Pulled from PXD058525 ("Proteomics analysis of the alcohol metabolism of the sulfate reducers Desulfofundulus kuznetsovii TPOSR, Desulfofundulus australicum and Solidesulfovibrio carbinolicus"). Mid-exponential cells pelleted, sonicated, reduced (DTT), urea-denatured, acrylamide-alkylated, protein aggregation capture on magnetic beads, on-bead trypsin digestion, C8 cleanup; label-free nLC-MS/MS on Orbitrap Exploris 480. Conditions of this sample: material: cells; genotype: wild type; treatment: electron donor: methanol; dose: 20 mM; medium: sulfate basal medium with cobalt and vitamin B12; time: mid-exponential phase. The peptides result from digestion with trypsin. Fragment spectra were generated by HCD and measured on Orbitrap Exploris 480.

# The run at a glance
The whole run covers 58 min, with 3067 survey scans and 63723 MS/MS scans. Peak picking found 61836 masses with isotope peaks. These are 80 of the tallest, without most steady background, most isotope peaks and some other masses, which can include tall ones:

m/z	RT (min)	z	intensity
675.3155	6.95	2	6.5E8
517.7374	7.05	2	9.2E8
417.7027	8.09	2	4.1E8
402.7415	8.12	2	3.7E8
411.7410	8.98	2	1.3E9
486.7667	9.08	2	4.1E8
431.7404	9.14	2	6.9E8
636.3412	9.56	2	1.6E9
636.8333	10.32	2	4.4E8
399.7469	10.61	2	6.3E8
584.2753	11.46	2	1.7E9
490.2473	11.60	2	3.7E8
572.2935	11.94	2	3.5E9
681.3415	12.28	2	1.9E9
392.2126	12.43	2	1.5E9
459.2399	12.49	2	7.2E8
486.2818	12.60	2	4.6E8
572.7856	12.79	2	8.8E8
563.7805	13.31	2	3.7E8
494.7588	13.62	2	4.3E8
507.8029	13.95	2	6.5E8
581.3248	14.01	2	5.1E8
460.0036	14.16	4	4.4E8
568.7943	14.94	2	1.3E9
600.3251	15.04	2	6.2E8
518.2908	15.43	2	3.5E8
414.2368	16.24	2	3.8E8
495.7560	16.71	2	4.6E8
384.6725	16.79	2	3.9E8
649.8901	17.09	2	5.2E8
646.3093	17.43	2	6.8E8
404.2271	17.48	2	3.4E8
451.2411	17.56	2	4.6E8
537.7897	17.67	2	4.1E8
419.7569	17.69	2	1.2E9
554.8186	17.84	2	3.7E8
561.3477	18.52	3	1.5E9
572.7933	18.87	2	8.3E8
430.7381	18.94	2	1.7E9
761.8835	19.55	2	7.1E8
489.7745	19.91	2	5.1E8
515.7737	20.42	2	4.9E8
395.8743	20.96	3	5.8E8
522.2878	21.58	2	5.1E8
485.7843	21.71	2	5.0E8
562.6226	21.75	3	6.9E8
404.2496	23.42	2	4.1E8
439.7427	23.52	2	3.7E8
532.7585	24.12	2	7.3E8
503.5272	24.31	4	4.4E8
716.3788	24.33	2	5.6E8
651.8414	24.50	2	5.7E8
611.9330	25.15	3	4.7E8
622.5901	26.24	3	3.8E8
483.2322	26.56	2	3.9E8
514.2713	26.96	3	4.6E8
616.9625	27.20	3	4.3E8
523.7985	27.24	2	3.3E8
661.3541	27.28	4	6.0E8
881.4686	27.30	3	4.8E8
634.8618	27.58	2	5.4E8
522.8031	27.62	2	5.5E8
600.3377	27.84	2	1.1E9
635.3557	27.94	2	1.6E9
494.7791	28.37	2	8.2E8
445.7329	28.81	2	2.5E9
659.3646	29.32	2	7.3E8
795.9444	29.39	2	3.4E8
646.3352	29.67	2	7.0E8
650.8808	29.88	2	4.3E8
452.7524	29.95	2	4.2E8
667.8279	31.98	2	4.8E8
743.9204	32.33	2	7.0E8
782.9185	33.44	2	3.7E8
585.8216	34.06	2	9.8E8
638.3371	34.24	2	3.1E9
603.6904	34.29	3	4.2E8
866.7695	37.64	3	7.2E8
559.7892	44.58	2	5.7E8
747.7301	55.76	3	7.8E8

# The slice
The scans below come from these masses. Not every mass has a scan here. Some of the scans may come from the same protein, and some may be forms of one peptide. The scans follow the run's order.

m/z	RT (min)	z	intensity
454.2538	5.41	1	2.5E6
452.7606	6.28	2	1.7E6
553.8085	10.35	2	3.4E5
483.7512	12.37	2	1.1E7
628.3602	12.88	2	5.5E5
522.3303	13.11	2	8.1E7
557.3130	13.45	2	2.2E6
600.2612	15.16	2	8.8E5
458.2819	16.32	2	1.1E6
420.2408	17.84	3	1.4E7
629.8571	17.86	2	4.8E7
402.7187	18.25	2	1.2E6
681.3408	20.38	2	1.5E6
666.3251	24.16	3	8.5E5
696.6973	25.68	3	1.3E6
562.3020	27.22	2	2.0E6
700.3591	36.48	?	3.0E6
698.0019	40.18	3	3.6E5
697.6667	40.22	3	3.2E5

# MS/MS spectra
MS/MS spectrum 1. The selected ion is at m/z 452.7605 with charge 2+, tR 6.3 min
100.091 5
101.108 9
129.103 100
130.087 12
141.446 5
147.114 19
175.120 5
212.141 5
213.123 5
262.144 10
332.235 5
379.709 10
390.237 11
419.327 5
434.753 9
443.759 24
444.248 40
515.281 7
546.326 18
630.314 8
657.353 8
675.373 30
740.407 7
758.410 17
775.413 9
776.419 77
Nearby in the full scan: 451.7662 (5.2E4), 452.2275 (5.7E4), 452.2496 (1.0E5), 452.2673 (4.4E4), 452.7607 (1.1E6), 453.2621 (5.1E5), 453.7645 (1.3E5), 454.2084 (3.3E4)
Proposed peptide: KTEGVKDK - firm
Protein: Basic amino acid ABC transporter substrate-binding protein (C3Y92_06705, A0A4P6HIG6, Solidesulfovibrio carbinolicus)
Fragment ions: 101.108: a1; 129.103: y1-18; 130.087: y1-17; 147.114: y1; 212.141: b2-18; 213.123: b2-17; 262.144: y2; 379.709: b7(2+); 390.237: y3; 443.759: parent-18(2+); 444.248: parent-17(2+); 515.281: b5; 546.326: y5; 657.353: y6-18; 675.373: y6; 740.407: b7-18; 758.410: b7; 776.419: y7

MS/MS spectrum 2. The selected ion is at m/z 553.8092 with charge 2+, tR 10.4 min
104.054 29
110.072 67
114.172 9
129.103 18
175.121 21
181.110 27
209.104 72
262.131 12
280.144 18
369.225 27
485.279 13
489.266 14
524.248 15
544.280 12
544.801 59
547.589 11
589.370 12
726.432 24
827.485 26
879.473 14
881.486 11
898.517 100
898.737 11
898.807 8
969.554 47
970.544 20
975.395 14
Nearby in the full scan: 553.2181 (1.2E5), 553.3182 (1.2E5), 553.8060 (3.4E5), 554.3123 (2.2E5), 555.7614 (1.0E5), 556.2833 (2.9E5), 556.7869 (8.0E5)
Proposed peptide: HAATHSLLTR - firm
Protein: UvrABC system protein B (uvrB, A0A4P6HKY5, Solidesulfovibrio carbinolicus)
Fragment ions: 110.072: H immonium; 175.121: y1; 181.110: a2; 209.104: b2; 262.131: b3-18; 280.144: b3; 485.279: y9(2+); 544.801: parent-18(2+); 589.370: y5; 726.432: y6; 827.485: y7; 881.486: y8-17; 898.517: y8; 969.554: y9

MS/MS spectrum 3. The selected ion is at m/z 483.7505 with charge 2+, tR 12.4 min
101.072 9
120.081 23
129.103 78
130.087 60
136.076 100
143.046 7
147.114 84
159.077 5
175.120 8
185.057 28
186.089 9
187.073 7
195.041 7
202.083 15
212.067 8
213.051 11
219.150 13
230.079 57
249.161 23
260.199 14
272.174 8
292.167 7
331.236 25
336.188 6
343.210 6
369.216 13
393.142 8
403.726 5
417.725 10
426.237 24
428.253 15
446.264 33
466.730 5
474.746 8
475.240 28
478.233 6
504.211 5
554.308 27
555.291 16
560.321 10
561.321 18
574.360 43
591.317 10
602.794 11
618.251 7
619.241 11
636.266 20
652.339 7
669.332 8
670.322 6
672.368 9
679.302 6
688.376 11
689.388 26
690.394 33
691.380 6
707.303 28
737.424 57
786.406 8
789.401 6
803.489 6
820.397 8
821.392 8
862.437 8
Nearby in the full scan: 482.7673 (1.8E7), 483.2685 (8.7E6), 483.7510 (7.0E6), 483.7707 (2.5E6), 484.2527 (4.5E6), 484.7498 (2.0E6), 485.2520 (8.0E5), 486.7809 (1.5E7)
Proposed peptide: DNYKDALK - firm
Protein: Basic amino acid ABC transporter substrate-binding protein (C3Y92_06705, A0A4P6HIG6, Solidesulfovibrio carbinolicus)
Fragment ions: 129.103: y1-18; 130.087: y1-17; 136.076: Y immonium; 147.114: y1; 159.077: internal-DA-28; 187.073: internal-DA; 202.083: a2; 212.067: b2-18; 213.051: b2-17; 230.079: b2; 260.199: y2; 292.167: internal-YK; 331.236: y3; 369.216: y6(2+); 393.142: b3; 417.725: y7-17(2+); 426.237: y7(2+); 428.253: y4-18; 446.264: y4; 474.746: parent-18(2+); 475.240: parent-17(2+); 478.233: internal-YKDA; 504.211: b4-17; 574.360: y5; 618.251: b5-18; 619.241: b5-17; 636.266: b5; 707.303: b6; 737.424: y6; 820.397: b7

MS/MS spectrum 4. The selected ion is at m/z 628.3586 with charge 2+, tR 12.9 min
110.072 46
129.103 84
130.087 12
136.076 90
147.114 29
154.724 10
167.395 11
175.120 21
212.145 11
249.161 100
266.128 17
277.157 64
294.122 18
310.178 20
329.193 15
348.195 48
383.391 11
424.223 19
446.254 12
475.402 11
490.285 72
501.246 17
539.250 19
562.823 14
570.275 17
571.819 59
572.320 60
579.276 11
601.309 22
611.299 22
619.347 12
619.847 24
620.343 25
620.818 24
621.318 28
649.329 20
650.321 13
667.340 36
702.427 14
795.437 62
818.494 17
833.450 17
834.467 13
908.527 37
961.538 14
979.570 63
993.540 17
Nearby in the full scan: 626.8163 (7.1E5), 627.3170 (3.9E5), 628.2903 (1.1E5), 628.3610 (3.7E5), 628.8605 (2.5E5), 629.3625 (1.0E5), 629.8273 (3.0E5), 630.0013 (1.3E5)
Proposed peptide: LYALKKDNYK - firm
Protein: Basic amino acid ABC transporter substrate-binding protein (C3Y92_06705, A0A4P6HIG6, Solidesulfovibrio carbinolicus)
Fragment ions: 129.103: y1-18; 130.087: y1-17; 136.076: Y immonium; 147.114: y1; 249.161: a2; 277.157: b2; 310.178: y2; 348.195: b3; 424.223: y3; 446.254: y7-17(2+); 490.285: y8(2+); 539.250: y4; 571.819: y9(2+); 572.320: y9(2+) M+1; 619.847: parent-17(2+); 649.329: y5-18; 650.321: y5-17; 667.340: y5; 795.437: y6; 908.527: y7; 979.570: y8

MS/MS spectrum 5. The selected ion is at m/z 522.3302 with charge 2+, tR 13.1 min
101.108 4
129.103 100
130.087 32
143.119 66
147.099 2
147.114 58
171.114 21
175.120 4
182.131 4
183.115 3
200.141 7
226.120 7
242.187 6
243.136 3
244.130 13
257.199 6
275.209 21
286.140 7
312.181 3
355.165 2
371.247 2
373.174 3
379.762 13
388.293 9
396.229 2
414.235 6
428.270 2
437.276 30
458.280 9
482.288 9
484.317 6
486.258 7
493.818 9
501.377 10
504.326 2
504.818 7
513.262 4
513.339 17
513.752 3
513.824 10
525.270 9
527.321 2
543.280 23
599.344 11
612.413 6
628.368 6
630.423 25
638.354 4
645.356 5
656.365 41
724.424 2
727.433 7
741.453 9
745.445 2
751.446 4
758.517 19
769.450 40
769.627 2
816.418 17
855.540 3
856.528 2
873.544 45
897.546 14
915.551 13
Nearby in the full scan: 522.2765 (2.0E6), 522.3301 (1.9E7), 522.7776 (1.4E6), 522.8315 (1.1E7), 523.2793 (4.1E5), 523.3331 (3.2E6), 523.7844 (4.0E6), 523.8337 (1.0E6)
Proposed peptide: GLDKEILKK - firm
Protein: Basic amino acid ABC transporter substrate-binding protein (C3Y92_06705, A0A4P6HIG6, Solidesulfovibrio carbinolicus)
Fragment ions: 101.108: K immonium; 129.103: y1-18; 130.087: y1-17; 143.119: a2; 147.114: y1; 171.114: b2; 242.187: internal-LK; 243.136: internal-EI; 244.130: internal-DK; 257.199: y2-18; 275.209: y2; 286.140: b3; 355.165: internal-DKE-18; 371.247: y6-17(2+); 373.174: internal-DKE; 379.762: y6(2+); 388.293: y3; 396.229: b4-18; 414.235: b4; 428.270: y7-18(2+); 437.276: y7(2+); 484.317: internal-KEIL; 486.258: internal-LDKE; 493.818: y8(2+); 501.377: y4; 525.270: b5-18; 543.280: b5; 612.413: y5-18; 628.368: a6; 630.423: y5; 638.354: b6-18; 656.365: b6; 741.453: a7; 758.517: y6; 769.450: b7; 855.540: y7-18; 873.544: y7; 897.546: b8

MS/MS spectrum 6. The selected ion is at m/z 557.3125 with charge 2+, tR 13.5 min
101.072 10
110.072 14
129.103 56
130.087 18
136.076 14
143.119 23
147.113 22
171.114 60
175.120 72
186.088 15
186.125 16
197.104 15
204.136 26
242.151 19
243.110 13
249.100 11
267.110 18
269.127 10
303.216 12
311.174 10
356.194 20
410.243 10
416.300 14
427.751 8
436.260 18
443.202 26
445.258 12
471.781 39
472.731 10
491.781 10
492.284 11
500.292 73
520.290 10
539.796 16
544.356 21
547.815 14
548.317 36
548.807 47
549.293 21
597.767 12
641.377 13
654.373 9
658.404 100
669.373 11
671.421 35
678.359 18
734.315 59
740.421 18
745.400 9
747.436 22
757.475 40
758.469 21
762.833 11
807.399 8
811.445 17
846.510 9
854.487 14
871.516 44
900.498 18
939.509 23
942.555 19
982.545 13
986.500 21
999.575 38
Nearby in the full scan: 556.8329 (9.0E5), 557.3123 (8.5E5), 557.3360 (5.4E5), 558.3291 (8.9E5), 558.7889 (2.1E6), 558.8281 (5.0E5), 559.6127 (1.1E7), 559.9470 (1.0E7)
Proposed peptide: GRNDLLAAQR - good
Protein: UvrABC system protein B (uvrB, A0A4P6HKY5, Solidesulfovibrio carbinolicus)
Fragment ions: 101.072: Q immonium; 175.120: y1; 197.104: b2-17; 443.202: b4; 445.258: y4; 520.290: y9-17(2+); 548.317: parent-18(2+); 548.807: parent-17(2+); 641.377: a6; 669.373: b6; 671.421: y6; 740.421: b7; 811.445: b8; 900.498: y8; 939.509: b9
Another precursor seems to contribute: LGANVNQLKR (2+), giving 171.114: b2; 242.151: b3; 303.216: y2; 356.194: b4; 416.300: y3; 544.356: y4; 658.404: y5; 757.475: y6; 871.516: y7; 942.555: y8; 999.575: y9

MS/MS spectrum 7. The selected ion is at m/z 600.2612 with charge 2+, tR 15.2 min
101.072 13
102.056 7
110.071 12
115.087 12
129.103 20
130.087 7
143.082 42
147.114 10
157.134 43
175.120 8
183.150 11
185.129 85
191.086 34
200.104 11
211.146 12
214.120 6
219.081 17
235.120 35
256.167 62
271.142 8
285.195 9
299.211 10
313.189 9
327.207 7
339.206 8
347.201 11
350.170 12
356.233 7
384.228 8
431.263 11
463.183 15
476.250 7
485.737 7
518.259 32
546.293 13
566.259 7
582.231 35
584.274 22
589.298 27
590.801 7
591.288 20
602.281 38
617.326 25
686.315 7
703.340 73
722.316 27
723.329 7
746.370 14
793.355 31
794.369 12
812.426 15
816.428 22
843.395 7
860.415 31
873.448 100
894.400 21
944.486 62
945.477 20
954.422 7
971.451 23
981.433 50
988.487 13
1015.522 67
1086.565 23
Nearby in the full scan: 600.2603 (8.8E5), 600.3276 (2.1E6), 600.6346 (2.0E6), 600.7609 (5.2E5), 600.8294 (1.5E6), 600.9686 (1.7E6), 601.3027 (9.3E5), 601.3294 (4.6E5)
Proposed peptide: SMSTAMDETAR - good
Protein: UvrABC system protein B (uvrB, A0A4P6HKY5, Solidesulfovibrio carbinolicus)
Fragment ions: 102.056: E immonium; 175.120: y1; 191.086: a2; 219.081: b2; 347.201: y3; 476.250: y4; 722.316: y6; 793.355: y7; 894.400: y8; 981.433: y9
Another precursor seems to contribute: LAAAGLNAGNAEK (2+), giving 147.114: y1; 185.129: b2; 256.167: b3; 384.228: b5; 518.259: y5; 589.298: y6; 703.340: y7; 816.428: y8; 873.448: y9; 944.486: y10; 1015.522: y11; 1086.565: y12

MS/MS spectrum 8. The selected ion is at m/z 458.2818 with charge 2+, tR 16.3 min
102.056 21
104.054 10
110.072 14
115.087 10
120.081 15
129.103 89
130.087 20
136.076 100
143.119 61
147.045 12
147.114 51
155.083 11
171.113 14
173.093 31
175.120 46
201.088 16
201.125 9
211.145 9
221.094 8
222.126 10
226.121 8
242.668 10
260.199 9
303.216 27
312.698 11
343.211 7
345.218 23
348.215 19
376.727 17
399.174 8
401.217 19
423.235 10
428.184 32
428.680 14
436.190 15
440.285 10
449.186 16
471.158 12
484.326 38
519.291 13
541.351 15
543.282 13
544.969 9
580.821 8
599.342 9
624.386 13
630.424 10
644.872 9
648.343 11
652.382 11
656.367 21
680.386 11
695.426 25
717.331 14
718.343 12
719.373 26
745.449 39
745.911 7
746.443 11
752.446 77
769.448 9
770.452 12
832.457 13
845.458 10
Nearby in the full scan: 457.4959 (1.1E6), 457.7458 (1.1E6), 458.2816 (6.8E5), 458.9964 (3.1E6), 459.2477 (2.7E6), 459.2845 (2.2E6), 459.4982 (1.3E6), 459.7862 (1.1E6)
Relative to scan 5, the neutral mass is about 128.10 Da lighter. The peaks in common include that scan's b2, b5, b6, b7 and y1. Moved by the same mass: scan 5's y3 to 260.199 (y2 here), y6 to 630.424 (y5 here), y7 to 745.449 (y6 here).
Proposed peptide: GLDKEILK - firm
Protein: Basic amino acid ABC transporter substrate-binding protein (C3Y92_06705, A0A4P6HIG6, Solidesulfovibrio carbinolicus)
Fragment ions: 102.056: E immonium; 129.103: y1-18; 130.087: y1-17; 143.119: a2; 147.114: y1; 171.113: b2; 260.199: y2; 543.282: b5; 630.424: y5; 656.367: b6; 745.449: y6; 769.448: b7

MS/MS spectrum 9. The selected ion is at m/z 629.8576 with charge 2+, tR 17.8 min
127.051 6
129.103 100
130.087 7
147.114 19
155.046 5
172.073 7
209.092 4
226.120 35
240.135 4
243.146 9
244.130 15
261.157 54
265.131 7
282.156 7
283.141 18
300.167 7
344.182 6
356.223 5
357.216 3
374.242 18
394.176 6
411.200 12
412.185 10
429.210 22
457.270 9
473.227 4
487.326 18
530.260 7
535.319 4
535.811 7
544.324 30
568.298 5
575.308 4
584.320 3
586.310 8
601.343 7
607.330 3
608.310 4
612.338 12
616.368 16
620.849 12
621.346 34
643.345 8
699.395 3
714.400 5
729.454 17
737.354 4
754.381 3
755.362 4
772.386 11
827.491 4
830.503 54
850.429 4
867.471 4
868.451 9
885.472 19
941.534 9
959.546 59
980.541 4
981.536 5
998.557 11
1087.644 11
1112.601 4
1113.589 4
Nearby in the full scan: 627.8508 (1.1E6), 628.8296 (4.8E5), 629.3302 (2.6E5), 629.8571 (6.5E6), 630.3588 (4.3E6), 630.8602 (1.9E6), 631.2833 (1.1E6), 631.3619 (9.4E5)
Proposed peptide: GNKETLELINK - firm
Protein: Basic amino acid ABC transporter substrate-binding protein (C3Y92_06705, A0A4P6HIG6, Solidesulfovibrio carbinolicus)
Fragment ions: 129.103: y1-18; 130.087: y1-17; 147.114: y1; 155.046: b2-17; 172.073: b2; 243.146: y2-18; 244.130: y2-17; 261.157: y2; 282.156: b3-18; 283.141: b3-17; 300.167: b3; 344.182: internal-ETL; 356.223: y6-18(2+); 357.216: y3-17; 374.242: y3; 411.200: b4-18; 412.185: b4-17; 429.210: b4; 457.270: internal-TLEL; 473.227: internal-ETLE; 487.326: y4; 530.260: b5; 535.319: y9-18(2+); 535.811: y9-17(2+); 544.324: y9(2+); 601.343: y10(2+); 616.368: y5; 620.849: parent-18(2+); 621.346: parent-17(2+); 643.345: b6; 729.454: y6; 754.381: b7-18; 755.362: b7-17; 772.386: b7; 830.503: y7; 868.451: b8-17; 885.472: b8; 941.534: y8-18; 959.546: y8; 980.541: b9-18; 981.536: b9-17; 998.557: b9; 1087.644: y9; 1112.601: b10

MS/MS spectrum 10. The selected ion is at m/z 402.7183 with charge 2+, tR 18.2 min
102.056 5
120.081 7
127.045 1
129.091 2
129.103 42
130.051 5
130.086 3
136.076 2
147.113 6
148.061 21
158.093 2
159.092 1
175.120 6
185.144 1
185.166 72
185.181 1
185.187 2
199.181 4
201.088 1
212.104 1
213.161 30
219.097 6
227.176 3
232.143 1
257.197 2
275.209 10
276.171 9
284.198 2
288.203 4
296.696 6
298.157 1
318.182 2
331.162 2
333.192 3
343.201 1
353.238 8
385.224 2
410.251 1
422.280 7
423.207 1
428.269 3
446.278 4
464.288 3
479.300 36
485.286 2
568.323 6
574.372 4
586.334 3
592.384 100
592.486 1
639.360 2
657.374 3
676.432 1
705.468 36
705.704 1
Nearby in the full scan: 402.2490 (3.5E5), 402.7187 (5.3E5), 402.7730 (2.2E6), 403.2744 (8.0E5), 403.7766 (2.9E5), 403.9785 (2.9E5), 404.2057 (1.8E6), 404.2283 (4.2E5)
Proposed peptide: KWLGTAE - good
Protein: Basic amino acid ABC transporter substrate-binding protein (C3Y92_06705, A0A4P6HIG6, Solidesulfovibrio carbinolicus)
Fragment ions: 102.056: E immonium; 130.051: y1-18; 148.061: y1; 159.092: W immonium; 201.088: y2-18; 219.097: y2; 298.157: b2-17; 410.251: b3-18; 428.269: b3; 485.286: b4; 568.323: b5-18; 586.334: b5; 639.360: b6-18; 657.374: b6

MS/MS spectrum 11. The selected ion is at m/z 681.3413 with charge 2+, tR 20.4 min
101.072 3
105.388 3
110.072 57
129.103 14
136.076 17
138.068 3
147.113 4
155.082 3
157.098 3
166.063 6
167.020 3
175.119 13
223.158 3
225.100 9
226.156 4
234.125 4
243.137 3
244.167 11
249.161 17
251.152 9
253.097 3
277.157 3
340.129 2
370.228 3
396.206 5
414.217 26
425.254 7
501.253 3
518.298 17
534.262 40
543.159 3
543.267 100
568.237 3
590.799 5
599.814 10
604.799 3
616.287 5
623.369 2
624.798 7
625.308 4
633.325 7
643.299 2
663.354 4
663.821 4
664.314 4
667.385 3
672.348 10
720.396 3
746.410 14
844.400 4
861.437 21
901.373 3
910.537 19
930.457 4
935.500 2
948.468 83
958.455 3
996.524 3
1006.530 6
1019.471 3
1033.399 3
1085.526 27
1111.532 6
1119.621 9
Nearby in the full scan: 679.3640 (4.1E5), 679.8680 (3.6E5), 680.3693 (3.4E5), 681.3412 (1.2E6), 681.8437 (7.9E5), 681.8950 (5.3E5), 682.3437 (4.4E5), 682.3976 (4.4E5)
Proposed peptide: YLHSDIDTLER - firm
Protein: UvrABC system protein B (uvrB, A0A4P6HKY5, Solidesulfovibrio carbinolicus)
Fragment ions: 110.072: H immonium; 136.076: Y immonium; 175.119: y1; 223.158: internal-LH-28; 225.100: internal-HS; 243.137: internal-LE; 249.161: a2; 251.152: internal-LH; 277.157: b2; 340.129: internal-HSD; 396.206: b3-18; 414.217: b3; 501.253: b4; 518.298: y4; 534.262: y9-18(2+); 543.267: y9(2+); 590.799: y10-18(2+); 599.814: y10(2+); 616.287: y5-17; 633.325: y5; 672.348: parent-18(2+); 746.410: y6; 844.400: b7; 861.437: y7; 930.457: y8-18; 948.468: y8; 1085.526: y9

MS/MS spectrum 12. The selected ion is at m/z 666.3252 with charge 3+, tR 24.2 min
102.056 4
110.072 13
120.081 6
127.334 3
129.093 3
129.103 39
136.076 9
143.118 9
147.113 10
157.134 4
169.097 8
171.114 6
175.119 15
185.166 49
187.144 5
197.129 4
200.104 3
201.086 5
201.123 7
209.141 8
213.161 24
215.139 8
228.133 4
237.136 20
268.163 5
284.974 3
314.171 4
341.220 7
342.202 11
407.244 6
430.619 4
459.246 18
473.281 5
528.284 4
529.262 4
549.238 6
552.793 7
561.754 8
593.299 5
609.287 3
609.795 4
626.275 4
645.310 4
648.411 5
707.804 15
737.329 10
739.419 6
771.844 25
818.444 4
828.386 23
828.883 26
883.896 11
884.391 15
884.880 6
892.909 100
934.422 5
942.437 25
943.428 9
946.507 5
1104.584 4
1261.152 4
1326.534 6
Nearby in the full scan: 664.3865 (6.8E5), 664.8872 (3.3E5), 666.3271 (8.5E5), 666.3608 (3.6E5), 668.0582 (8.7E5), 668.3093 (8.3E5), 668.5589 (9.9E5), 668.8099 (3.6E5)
Proposed peptide: LVEIQYERNDYDFHR - firm
Protein: UvrABC system protein B (uvrB, A0A4P6HKY5, Solidesulfovibrio carbinolicus)
Fragment ions: 102.056: E immonium; 110.072: H immonium; 120.081: F immonium; 136.076: Y immonium; 175.119: y1; 185.166: a2; 213.161: b2; 342.202: b3; 459.246: y3; 549.238: internal-RNDY; 561.754: y8(2+); 626.275: y9(2+); 707.804: y10(2+); 737.329: y5; 771.844: y11(2+); 828.386: y12(2+); 828.883: y12(2+) M+1; 883.896: y13-18(2+); 884.391: y13-17(2+); 892.909: y13(2+); 942.437: y14(2+)

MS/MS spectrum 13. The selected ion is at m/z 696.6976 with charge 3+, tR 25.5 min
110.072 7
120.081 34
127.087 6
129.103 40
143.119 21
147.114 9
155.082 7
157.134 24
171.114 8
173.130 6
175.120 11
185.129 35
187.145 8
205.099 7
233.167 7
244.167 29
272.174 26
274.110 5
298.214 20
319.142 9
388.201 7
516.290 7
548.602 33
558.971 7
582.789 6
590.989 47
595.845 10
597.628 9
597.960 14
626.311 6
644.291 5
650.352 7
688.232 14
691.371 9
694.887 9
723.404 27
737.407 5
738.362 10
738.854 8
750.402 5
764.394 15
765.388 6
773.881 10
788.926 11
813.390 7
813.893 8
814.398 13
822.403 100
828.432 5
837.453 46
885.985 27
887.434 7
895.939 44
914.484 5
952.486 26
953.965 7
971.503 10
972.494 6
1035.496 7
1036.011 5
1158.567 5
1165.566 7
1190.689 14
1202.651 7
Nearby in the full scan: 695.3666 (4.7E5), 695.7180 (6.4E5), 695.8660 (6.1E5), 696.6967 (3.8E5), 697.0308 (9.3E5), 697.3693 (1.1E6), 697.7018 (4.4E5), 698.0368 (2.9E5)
Proposed peptide: AIIFPASHYVSDRDNLNR - good
Protein: UvrABC system protein B (uvrB, A0A4P6HKY5, Solidesulfovibrio carbinolicus)
Fragment ions: 110.072: H immonium; 120.081: F immonium; 157.134: a2; 175.120: y1; 185.129: b2; 298.214: b3; 516.290: y4; 597.628: y15(3+); 597.960: y15(3+) M+1; 626.311: y10(2+); 738.362: y12(2+); 773.881: y13(2+); 813.390: y14-18(2+); 813.893: y14-17(2+); 814.398: y14-17(2+) M+1; 822.403: y14(2+); 837.453: b8; 887.434: y15-17(2+); 895.939: y15(2+); 952.486: y16(2+)

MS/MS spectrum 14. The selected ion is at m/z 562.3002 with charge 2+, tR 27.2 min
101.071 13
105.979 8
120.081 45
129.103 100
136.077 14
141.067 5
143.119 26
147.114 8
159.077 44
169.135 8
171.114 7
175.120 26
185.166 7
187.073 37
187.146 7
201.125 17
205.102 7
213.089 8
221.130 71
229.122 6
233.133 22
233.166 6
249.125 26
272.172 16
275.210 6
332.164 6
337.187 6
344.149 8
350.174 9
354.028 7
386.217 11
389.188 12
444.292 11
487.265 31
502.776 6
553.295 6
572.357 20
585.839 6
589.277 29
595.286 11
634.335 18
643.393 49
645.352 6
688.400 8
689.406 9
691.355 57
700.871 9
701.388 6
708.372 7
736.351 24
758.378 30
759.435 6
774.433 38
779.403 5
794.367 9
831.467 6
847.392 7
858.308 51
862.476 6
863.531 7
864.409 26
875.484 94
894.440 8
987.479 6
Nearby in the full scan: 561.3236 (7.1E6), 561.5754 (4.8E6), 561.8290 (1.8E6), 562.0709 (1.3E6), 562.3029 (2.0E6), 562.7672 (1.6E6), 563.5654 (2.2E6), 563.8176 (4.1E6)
Proposed peptide: TFTMAQVVAR - good
Protein: UvrABC system protein B (uvrB, A0A4P6HKY5, Solidesulfovibrio carbinolicus)
Fragment ions: 101.071: Q immonium; 120.081: F immonium; 175.120: y1; 221.130: a2; 249.125: b2; 332.164: b3-18; 350.174: b3; 444.292: y4; 502.776: y9-18(2+); 553.295: parent-18(2+); 572.357: y5; 643.393: y6; 774.433: y7; 875.484: y8

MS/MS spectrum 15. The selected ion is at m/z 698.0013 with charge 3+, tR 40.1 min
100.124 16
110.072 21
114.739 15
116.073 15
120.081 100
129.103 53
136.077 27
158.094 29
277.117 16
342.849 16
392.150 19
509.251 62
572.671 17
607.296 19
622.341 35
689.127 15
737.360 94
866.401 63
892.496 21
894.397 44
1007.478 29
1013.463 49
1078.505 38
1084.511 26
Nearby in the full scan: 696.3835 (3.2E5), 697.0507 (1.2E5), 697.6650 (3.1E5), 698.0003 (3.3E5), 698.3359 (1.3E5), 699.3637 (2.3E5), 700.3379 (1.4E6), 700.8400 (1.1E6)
Proposed peptide: DKSYDEVGLAFEDLYNGR selected as M+1 - good
Protein: Basic amino acid ABC transporter substrate-binding protein (C3Y92_06705, A0A4P6HIG6, Solidesulfovibrio carbinolicus)
Fragment ions: 120.081: F immonium; 136.077: Y immonium; 158.094: y1-17; 277.117: internal-FE; 392.150: internal-FED; 509.251: y4; 622.341: y5; 737.360: y6; 866.401: y7; 894.397: b8; 1007.478: b9; 1013.463: y8; 1078.505: b10; 1084.511: y9

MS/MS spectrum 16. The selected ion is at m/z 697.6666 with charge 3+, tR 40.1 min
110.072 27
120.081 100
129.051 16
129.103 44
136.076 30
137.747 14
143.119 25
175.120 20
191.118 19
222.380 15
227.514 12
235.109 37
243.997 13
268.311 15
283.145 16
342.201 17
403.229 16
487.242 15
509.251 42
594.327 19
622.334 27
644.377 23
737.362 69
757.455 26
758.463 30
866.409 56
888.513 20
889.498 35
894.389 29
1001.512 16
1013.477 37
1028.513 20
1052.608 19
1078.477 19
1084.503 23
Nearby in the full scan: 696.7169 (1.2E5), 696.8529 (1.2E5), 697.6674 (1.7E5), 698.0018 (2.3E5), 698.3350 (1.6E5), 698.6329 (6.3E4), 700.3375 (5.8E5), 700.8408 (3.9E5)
Proposed peptide: DKSYDEVGLAFEDLYNGR - good
Protein: Basic amino acid ABC transporter substrate-binding protein (C3Y92_06705, A0A4P6HIG6, Solidesulfovibrio carbinolicus)
Fragment ions: 120.081: F immonium; 136.076: Y immonium; 175.120: y1; 509.251: y4; 622.334: y5; 737.362: y6; 866.409: y7; 894.389: b8; 1013.477: y8; 1084.503: y9

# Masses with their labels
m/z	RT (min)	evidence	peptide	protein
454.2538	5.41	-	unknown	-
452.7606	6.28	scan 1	KTEGVKDK	Basic amino acid ABC transporter substrate-binding protein (A0A4P6HIG6)
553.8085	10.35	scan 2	HAATHSLLTR	uvrB
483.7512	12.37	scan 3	DNYKDALK	Basic amino acid ABC transporter substrate-binding protein (A0A4P6HIG6)
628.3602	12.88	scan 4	LYALKKDNYK	Basic amino acid ABC transporter substrate-binding protein (A0A4P6HIG6)
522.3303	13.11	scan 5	GLDKEILKK	Basic amino acid ABC transporter substrate-binding protein (A0A4P6HIG6)
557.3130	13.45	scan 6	GRNDLLAAQR	uvrB
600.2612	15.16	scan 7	SMSTAMDETAR	uvrB
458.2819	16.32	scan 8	GLDKEILK	Basic amino acid ABC transporter substrate-binding protein (A0A4P6HIG6)
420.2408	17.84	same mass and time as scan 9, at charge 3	GNKETLELINK	Basic amino acid ABC transporter substrate-binding protein (A0A4P6HIG6)
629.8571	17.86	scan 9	GNKETLELINK	Basic amino acid ABC transporter substrate-binding protein (A0A4P6HIG6)
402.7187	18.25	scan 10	KWLGTAE	Basic amino acid ABC transporter substrate-binding protein (A0A4P6HIG6)
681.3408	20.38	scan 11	YLHSDIDTLER	uvrB
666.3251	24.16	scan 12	LVEIQYERNDYDFHR	uvrB
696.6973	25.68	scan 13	AIIFPASHYVSDRDNLNR	uvrB
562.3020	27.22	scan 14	TFTMAQVVAR	uvrB
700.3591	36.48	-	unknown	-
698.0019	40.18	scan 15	DKSYDEVGLAFEDLYNGR selected as M+1	Basic amino acid ABC transporter substrate-binding protein (A0A4P6HIG6)
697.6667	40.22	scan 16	DKSYDEVGLAFEDLYNGR	Basic amino acid ABC transporter substrate-binding protein (A0A4P6HIG6)

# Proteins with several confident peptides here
- Scans 1, 3, 4, 5, 8, 9, 10, 15 and 16: 8 peptides of Basic amino acid ABC transporter substrate-binding protein (C3Y92_06705, A0A4P6HIG6, Solidesulfovibrio carbinolicus). These scans cover residues 145-168, 181-194, 213-223 and 232-246 of its 246 residues.
- Scans 2, 6, 7, 11, 12, 13 and 14: 7 peptides of UvrABC system protein B (uvrB, A0A4P6HKY5, Solidesulfovibrio carbinolicus). These scans cover residues 44-53, 122-131, 174-188, 239-256, 274-283, 473-483 and 558-568 of its 685 residues.